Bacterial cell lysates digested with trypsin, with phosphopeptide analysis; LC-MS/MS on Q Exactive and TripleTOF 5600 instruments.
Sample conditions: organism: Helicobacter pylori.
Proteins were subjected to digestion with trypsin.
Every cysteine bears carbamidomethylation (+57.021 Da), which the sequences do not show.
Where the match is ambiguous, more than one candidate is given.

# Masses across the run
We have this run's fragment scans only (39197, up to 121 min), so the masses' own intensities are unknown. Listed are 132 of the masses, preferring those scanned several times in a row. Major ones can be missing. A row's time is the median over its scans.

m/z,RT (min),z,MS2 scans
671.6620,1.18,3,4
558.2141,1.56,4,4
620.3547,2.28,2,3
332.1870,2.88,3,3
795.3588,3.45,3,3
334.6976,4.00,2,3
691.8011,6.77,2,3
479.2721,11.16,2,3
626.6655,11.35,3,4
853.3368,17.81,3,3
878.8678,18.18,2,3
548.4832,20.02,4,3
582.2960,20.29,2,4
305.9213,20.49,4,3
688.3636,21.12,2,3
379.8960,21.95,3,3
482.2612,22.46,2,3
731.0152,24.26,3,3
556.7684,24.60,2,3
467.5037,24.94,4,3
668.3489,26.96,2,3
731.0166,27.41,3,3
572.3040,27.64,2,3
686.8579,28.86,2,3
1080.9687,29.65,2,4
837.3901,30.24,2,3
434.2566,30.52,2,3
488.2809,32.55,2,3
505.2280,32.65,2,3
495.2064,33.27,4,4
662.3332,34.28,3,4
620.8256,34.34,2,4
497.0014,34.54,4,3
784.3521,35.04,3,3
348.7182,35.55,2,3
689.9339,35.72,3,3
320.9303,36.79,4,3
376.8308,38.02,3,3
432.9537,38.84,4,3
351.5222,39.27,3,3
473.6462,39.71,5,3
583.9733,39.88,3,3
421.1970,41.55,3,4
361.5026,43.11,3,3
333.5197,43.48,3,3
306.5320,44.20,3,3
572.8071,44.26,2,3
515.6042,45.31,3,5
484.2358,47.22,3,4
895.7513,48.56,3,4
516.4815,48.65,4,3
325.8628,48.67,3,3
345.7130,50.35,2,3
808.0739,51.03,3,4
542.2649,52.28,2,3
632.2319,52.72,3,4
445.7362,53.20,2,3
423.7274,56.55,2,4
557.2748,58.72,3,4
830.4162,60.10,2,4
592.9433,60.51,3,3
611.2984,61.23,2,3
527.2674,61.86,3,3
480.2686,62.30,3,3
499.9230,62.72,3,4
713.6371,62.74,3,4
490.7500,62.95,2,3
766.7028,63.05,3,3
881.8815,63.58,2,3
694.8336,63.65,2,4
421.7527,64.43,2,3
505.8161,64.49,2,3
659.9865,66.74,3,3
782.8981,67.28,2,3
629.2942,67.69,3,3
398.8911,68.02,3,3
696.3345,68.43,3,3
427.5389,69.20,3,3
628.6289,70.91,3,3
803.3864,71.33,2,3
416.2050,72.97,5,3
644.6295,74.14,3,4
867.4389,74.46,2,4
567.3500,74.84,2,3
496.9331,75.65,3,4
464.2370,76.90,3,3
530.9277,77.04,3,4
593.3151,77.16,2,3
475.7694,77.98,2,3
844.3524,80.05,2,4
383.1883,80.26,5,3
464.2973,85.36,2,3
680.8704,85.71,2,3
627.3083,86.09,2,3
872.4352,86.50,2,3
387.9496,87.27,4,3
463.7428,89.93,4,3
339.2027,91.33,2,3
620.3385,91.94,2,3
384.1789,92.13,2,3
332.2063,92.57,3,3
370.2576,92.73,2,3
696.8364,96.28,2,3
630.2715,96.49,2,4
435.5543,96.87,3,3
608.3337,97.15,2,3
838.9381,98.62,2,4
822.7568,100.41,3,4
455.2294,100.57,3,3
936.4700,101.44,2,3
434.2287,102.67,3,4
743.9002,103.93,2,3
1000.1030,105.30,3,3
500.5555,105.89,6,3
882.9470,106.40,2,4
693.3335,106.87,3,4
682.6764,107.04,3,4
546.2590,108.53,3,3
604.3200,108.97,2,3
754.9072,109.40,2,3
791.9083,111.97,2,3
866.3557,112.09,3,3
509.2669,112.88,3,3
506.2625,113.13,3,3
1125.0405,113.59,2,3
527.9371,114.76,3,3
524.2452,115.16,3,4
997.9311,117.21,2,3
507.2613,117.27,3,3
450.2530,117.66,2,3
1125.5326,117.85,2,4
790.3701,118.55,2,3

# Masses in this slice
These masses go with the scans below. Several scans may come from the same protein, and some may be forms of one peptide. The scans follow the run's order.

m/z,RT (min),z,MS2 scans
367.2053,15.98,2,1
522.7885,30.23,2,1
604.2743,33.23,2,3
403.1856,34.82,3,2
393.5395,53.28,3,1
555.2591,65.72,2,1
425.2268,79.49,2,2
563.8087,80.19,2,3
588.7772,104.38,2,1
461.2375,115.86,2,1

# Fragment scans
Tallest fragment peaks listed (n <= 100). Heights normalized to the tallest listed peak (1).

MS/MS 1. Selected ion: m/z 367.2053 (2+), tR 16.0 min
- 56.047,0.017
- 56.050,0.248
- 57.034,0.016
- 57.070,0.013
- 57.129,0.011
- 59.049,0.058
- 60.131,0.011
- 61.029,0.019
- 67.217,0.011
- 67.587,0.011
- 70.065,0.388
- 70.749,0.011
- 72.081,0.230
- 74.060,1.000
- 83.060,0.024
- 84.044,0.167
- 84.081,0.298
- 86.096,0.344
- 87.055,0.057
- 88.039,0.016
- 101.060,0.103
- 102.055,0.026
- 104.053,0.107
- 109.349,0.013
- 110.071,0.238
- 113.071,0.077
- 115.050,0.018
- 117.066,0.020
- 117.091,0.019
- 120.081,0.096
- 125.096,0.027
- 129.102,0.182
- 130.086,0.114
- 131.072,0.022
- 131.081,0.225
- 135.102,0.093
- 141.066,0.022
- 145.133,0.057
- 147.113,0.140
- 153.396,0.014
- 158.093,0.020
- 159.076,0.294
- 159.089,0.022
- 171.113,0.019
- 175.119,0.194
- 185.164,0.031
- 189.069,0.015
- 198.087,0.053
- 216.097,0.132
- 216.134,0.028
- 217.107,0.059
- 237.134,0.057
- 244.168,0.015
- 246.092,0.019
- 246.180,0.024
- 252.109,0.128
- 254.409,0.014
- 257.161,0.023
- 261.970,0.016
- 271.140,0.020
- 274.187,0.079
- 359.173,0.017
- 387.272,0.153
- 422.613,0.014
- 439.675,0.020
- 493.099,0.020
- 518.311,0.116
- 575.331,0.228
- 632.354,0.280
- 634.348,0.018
Matched peaks: 72.081 Imm-V; 74.060 a1; 86.096 Imm-L/I; 87.055 internal GG-CO; 104.053 Imm-M; 115.050 internal GG; 131.081 a2; 141.066 b2-H2O; 158.093 y1-NH3; 159.076 b2; 175.119 y1; 189.069 internal GM; 198.087 b3-H2O; 216.097 b3; 246.092 internal GGM; 257.161 y2-NH3; 274.187 y2; 359.173 internal GGML; 387.272 y3; 518.311 y4; 575.331 y5; 632.354 y6
Peptide matches:
- TGGMLVR (99%)

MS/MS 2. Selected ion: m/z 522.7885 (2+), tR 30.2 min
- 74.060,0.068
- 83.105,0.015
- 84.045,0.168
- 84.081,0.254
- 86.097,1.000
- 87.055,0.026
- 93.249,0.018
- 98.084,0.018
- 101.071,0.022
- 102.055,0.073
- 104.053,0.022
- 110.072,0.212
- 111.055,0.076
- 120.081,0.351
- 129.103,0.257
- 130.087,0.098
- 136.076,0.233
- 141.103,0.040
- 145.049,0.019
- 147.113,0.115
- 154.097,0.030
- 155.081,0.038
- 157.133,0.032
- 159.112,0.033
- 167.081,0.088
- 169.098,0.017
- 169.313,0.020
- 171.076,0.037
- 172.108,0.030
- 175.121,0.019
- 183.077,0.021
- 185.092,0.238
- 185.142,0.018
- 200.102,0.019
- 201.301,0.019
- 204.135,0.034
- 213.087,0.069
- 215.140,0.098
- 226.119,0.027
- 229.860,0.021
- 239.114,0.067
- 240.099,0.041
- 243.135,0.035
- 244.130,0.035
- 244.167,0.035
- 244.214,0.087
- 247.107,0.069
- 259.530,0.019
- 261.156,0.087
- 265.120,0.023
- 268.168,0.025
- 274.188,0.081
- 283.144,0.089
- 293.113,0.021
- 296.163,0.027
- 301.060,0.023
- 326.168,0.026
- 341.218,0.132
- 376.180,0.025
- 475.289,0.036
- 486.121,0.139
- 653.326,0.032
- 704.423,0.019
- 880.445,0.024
Matched peaks: no ion series assigned
Peptide matches: unidentified

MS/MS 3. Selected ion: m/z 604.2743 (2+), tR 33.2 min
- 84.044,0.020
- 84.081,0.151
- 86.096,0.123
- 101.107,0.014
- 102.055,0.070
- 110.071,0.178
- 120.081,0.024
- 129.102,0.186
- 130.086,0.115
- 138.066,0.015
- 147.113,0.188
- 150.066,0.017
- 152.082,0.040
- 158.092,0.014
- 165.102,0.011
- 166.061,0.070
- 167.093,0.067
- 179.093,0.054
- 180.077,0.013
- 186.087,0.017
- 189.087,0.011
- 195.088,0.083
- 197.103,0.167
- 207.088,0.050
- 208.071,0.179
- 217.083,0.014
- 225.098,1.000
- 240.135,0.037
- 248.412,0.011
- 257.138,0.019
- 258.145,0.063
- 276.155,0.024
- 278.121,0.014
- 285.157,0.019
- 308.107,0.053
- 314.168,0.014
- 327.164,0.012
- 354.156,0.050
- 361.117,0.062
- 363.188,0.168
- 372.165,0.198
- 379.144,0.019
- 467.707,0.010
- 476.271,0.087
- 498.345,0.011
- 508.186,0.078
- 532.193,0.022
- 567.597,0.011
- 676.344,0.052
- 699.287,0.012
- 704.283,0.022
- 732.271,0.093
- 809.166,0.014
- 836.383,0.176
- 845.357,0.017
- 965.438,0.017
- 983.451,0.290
Matched peaks: 84.044 Imm-E-H2O; 84.081 Imm-K-NH3; 86.096 Imm-L/I; 101.107 Imm-K; 102.055 Imm-E; 110.071 Imm-H; 120.081 Imm-F; 129.102 y1-H2O; 130.086 y1-NH3; 147.113 y1; 189.087 internal SE-CO; 197.103 a2; 207.088 b2-H2O; 217.083 internal SE; 225.098 b2; 258.145 y2-H2O; 276.155 y2; 308.107 internal FC; 314.168 internal AEI; 354.156 b3-H2O; 361.117 internal CAE; 363.188 y3; 372.165 b3; 379.144 internal FCA; 476.271 y4; 508.186 internal FCAE; 532.193 b4; 676.344 y6; 704.283 a6; 732.271 b6; 836.383 y7; 845.357 b7; 965.438 y8-H2O; 983.451 y8
Peptide matches:
- SHFCAEISEK (99%)

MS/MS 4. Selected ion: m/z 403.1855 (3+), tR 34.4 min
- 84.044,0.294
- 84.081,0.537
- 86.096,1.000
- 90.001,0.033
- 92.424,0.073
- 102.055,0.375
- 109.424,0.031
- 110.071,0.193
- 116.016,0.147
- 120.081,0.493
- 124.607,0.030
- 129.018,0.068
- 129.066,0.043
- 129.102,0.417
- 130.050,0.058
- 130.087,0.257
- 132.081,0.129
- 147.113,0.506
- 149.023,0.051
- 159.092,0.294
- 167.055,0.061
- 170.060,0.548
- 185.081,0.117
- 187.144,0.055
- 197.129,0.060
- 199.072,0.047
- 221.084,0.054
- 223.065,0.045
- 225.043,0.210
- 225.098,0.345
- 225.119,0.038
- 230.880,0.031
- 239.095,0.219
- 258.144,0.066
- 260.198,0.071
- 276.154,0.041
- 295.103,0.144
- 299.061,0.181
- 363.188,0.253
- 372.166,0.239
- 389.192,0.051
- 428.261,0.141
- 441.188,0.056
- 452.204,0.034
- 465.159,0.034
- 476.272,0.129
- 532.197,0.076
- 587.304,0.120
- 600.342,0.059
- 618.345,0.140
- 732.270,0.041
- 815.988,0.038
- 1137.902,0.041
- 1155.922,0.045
Same neutral mass as scan 3, in a different charge state. Shared peaks include scan 3's b2, b3, b4, b6, y1, y2, y3 and y4.
Matched peaks: 84.044 Imm-E-H2O; 84.081 Imm-K-NH3; 86.096 Imm-L/I; 102.055 Imm-E; 110.071 Imm-H; 120.081 Imm-F; 129.102 y1-H2O; 130.087 y1-NH3; 147.113 y1; 225.098 b2; 258.144 y2-H2O; 276.154 y2; 363.188 y3; 372.166 b3; 476.272 y4; 532.197 b4; 587.304 y5-H2O; 732.270 b6
Peptide matches:
- SHFCAEISEK (99%)

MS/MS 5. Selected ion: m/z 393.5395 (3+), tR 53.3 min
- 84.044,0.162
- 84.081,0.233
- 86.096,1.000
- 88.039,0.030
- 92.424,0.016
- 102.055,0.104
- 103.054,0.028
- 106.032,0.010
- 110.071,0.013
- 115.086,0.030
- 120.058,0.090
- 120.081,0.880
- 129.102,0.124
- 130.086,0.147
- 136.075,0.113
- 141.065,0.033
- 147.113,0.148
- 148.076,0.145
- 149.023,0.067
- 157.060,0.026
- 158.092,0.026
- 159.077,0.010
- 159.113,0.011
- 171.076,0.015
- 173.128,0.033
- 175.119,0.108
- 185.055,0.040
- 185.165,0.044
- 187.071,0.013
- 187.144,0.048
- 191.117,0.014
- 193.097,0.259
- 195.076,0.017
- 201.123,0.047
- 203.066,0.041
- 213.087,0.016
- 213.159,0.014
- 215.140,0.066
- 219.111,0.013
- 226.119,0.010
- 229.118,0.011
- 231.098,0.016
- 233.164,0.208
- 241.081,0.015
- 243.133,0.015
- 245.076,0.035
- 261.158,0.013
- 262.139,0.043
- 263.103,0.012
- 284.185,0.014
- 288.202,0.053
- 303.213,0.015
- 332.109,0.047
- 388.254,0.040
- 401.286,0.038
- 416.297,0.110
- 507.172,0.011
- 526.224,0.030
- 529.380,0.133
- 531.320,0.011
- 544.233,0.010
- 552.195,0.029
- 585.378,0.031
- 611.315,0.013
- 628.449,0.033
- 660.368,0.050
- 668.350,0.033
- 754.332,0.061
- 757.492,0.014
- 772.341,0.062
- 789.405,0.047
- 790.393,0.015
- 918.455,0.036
Matched peaks: 84.044 Imm-E-H2O; 84.081 Imm-K-NH3; 86.096 Imm-L/I; 88.039 Imm-D; 102.055 Imm-E; 120.081 Imm-F; 129.102 y1-H2O; 130.086 y1-NH3; 147.113 y1; 201.123 internal ID-CO; 215.140 internal IE-CO; 229.118 internal ID; 233.164 a2; 243.133 internal IE; 261.158 b2; 262.139 y2; 531.320 y4; 544.233 internal EEER; 660.368 y5; 789.405 y6; 918.455 y7
Peptide matches:
- FIEEERIDK (99%)

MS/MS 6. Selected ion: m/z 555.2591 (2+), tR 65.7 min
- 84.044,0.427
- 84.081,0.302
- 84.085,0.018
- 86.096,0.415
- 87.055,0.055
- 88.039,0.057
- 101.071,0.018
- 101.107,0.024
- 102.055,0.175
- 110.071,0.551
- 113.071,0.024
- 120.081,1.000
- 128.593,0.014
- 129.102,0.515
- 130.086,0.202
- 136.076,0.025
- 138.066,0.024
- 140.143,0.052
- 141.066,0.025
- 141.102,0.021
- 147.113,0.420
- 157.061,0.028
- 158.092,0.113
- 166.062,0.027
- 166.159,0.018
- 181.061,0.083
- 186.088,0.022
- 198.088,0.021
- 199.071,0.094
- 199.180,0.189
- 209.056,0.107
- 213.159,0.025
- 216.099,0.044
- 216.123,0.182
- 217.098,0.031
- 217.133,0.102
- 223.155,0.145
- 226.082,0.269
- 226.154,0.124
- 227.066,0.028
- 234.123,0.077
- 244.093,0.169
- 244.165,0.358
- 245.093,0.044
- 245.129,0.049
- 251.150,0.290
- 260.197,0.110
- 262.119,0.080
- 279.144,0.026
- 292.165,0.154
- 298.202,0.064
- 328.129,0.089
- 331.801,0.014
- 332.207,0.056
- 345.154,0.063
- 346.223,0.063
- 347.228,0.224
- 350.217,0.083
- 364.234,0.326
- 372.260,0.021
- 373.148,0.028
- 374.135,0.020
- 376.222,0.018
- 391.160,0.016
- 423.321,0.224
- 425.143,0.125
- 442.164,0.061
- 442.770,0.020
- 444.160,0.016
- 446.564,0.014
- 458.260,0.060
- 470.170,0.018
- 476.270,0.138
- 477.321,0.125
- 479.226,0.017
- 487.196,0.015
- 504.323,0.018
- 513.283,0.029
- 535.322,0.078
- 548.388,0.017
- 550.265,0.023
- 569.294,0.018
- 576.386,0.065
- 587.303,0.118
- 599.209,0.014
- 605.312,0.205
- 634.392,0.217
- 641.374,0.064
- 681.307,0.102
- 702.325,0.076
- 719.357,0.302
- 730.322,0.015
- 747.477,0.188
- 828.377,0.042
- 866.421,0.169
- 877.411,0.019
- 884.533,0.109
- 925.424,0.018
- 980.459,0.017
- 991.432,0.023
Matched peaks: 84.044 Imm-E-H2O; 84.081 Imm-K-NH3; 86.096 Imm-L/I; 87.055 Imm-N; 101.107 Imm-K; 102.055 a1; 120.081 Imm-F; 129.102 y1-H2O; 130.086 y1-NH3; 147.113 y1; 216.099 a2; 226.082 b2-H2O; 227.066 b2-NH3; 244.093 b2; 260.197 y2; 347.228 y3; 373.148 b3-H2O; 374.135 b3-NH3; 391.160 b3; 458.260 y4-H2O; 476.270 y4; 487.196 b4-H2O; 587.303 y5-H2O; 605.312 y5; 702.325 y6-NH3; 719.357 y6; 866.421 y7; 980.459 y8
Peptide matches:
- ENFNEESLK (99%)
Looks chimeric with: LIHLVYKPK (2+), giving 244.165 y2; 364.234 b3; 372.260 y3; 477.321 b4; 535.322 y4; 576.386 b5; 634.392 y5; 747.477 y6; 884.533 y7

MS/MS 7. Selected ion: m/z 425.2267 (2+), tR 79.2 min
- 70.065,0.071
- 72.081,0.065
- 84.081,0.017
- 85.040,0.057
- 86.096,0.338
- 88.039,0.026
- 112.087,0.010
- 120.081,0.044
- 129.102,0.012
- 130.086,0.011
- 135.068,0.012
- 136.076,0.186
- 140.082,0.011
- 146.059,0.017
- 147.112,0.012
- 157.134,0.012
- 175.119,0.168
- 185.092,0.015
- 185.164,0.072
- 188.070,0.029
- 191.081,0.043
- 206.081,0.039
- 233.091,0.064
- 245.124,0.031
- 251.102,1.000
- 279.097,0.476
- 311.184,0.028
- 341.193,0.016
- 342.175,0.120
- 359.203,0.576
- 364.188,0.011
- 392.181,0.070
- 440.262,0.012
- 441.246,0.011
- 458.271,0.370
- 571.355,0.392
Matched peaks: 70.065 Imm-P; 72.081 Imm-V; 86.096 Imm-L/I; 88.039 a1; 112.087 Imm-R-NH3; 136.076 Imm-Y; 175.119 y1; 185.092 internal PS; 245.124 y2-NH3; 251.102 a2; 279.097 b2; 341.193 y3-H2O; 342.175 y3-NH3; 359.203 y3; 364.188 a3; 392.181 b3; 440.262 y4-H2O; 441.246 y4-NH3; 458.271 y4; 571.355 y5
Peptide matches:
- DYLVPSR (95%)

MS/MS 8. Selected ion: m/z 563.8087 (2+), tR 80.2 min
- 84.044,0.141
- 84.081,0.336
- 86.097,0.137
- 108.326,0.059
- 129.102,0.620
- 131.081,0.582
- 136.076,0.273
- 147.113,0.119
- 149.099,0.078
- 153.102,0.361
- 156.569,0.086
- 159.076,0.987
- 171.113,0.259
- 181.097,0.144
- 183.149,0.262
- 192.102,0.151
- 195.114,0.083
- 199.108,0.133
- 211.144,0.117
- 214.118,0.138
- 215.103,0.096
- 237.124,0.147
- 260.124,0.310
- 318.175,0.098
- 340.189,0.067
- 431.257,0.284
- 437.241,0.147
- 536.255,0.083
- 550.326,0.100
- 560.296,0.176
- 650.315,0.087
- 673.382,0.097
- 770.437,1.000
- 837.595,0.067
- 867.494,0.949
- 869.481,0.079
Matched peaks: 84.044 Imm-E-H2O; 84.081 Imm-K-NH3; 86.097 Imm-L/I; 129.102 y1-H2O; 131.081 a2; 147.113 y1; 159.076 b2; 171.113 internal IG; 181.097 internal TP-H2O; 183.149 internal PI-CO; 199.108 internal TP; 211.144 internal PI; 260.124 b3; 318.175 y3; 431.257 y4; 560.296 y5; 673.382 y6; 770.437 y7; 867.494 y8
Peptide matches:
- SATPPIEIGNK (99%)

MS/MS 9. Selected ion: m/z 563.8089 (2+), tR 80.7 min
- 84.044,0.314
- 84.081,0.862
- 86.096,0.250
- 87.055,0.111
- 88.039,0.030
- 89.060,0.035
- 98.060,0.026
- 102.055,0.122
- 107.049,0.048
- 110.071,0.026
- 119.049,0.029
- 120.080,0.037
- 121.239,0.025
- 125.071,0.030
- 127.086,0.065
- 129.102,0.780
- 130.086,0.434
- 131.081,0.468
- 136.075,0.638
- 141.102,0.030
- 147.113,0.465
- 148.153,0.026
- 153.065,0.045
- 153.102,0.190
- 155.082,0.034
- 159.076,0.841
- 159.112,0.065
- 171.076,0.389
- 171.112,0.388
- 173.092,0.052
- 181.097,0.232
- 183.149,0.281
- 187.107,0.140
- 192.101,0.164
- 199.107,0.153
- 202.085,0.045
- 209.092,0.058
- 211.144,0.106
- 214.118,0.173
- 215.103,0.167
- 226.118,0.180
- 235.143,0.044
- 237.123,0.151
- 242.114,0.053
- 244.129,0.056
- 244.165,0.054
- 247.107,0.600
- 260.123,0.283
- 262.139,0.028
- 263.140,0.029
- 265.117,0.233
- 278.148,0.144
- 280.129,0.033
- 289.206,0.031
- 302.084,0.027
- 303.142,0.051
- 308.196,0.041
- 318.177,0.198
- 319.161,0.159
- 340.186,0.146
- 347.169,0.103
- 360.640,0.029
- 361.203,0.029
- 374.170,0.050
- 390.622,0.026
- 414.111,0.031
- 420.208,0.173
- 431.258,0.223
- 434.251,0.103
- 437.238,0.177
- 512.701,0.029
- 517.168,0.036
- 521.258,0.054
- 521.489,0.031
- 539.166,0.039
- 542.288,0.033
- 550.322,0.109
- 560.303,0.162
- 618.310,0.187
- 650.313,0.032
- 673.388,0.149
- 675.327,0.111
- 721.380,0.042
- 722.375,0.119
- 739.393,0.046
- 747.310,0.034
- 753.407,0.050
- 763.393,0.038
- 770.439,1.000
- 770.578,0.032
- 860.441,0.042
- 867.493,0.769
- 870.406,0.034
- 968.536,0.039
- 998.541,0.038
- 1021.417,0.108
Same precursor as scan 8. The peaks in common include scan 8's b3, y1, y3, y4, y5, y6, y7 and y8.
Matched peaks: 84.044 Imm-E-H2O; 84.081 Imm-K-NH3; 86.096 Imm-L/I; 87.055 Imm-N; 102.055 Imm-E; 129.102 y1-H2O; 130.086 y1-NH3; 131.081 a2; 147.113 y1; 159.076 b2; 242.114 b3-H2O; 244.129 y2-NH3; 260.123 b3; 308.196 internal PPI; 318.177 y3; 340.186 internal PIE; 431.258 y4; 434.251 y8++; 437.238 internal PPIE; 542.288 y5-H2O; 550.322 internal PPIEI; 560.303 y5; 673.388 y6; 753.407 y7-NH3; 770.439 y7; 867.493 y8; 968.536 y9
Peptide matches:
- SATPPIEIGNK (99%)

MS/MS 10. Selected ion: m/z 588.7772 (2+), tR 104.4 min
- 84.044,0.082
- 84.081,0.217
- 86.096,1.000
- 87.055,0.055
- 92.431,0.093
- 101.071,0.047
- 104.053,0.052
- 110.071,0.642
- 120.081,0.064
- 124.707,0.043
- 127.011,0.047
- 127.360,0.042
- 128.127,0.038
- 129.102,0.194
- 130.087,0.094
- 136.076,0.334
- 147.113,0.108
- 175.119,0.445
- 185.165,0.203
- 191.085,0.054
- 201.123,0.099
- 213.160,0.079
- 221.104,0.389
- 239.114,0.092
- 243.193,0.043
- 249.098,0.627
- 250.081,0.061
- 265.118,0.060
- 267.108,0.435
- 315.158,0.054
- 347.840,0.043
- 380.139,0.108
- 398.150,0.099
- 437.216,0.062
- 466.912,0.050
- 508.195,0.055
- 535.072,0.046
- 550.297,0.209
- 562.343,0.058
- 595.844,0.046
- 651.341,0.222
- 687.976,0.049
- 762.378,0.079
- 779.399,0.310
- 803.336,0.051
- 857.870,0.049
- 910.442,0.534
Matched peaks: 84.044 Imm-E-H2O; 86.096 Imm-L/I; 101.071 Imm-Q; 104.053 Imm-M; 110.071 Imm-H; 120.081 Imm-F; 175.119 y1; 239.114 a2; 249.098 b2-H2O; 267.108 b2; 380.139 b3-H2O; 398.150 b3; 437.216 y3; 508.195 b4-H2O; 550.297 y4; 651.341 y5; 762.378 y6-NH3; 779.399 y6; 910.442 y7
Peptide matches:
- EHMQTLFDR (99%)

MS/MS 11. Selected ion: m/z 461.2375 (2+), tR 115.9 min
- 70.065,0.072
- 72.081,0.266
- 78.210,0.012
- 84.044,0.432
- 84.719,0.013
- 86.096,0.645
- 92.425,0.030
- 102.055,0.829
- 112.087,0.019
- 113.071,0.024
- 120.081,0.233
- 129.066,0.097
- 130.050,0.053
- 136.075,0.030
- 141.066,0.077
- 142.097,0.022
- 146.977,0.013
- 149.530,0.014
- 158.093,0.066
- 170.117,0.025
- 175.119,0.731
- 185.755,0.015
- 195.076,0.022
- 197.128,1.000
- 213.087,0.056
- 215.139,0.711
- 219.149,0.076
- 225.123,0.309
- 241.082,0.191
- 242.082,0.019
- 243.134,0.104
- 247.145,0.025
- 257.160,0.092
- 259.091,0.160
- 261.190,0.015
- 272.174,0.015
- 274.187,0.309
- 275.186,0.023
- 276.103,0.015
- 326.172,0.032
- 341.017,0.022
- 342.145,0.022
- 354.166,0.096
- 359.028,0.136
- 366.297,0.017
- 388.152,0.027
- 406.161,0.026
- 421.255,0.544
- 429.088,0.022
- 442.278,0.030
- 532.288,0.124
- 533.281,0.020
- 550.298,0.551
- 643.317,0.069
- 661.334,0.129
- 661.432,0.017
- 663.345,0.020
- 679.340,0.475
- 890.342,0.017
Matched peaks: 72.081 Imm-V; 84.044 Imm-E-H2O; 86.096 Imm-L/I; 102.055 a1; 112.087 Imm-R-NH3; 120.081 Imm-F; 158.093 y1-NH3; 175.119 y1; 215.139 a2; 219.149 internal FV-CO; 225.123 b2-H2O; 241.082 internal EE-H2O; 243.134 b2; 247.145 internal FV; 257.160 y2-NH3; 259.091 internal EE; 274.187 y2; 354.166 b3-H2O; 388.152 internal EEF-H2O; 406.161 internal EEF; 421.255 y3; 532.288 y4-H2O; 550.298 y4; 661.334 y5-H2O; 679.340 y5
Peptide matches:
- ELEEFVR (99%)

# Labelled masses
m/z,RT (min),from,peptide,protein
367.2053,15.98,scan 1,TGGMLVR,hemN
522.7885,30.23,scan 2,unknown,-
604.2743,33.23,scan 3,SHFCAEISEK,a variant or close relative of aspS
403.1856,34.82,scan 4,SHFCAEISEK,a variant or close relative of aspS
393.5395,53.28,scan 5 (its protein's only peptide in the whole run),FIEEERIDK,era (rests on one peptide)
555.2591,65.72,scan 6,ENFNEESLK,hemN
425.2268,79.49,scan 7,DYLVPSR,aspS
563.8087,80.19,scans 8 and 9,SATPPIEIGNK,aspS
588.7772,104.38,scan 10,EHMQTLFDR,hemN
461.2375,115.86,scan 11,ELEEFVR,aspS

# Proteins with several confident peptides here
- Scans 1, 6 and 10: 3 peptides of Oxygen-independent coproporphyrinogen III oxidase (hemN, O25376). These scans cover residues 30-38, 156-164 and 430-436 of its 457 residues.
- Scans 3, 4, 7, 8, 9 and 11: 4 peptides of Aspartate--tRNA(Asp/Asn) ligase (aspS, Q9ZLL9) or of its close relatives.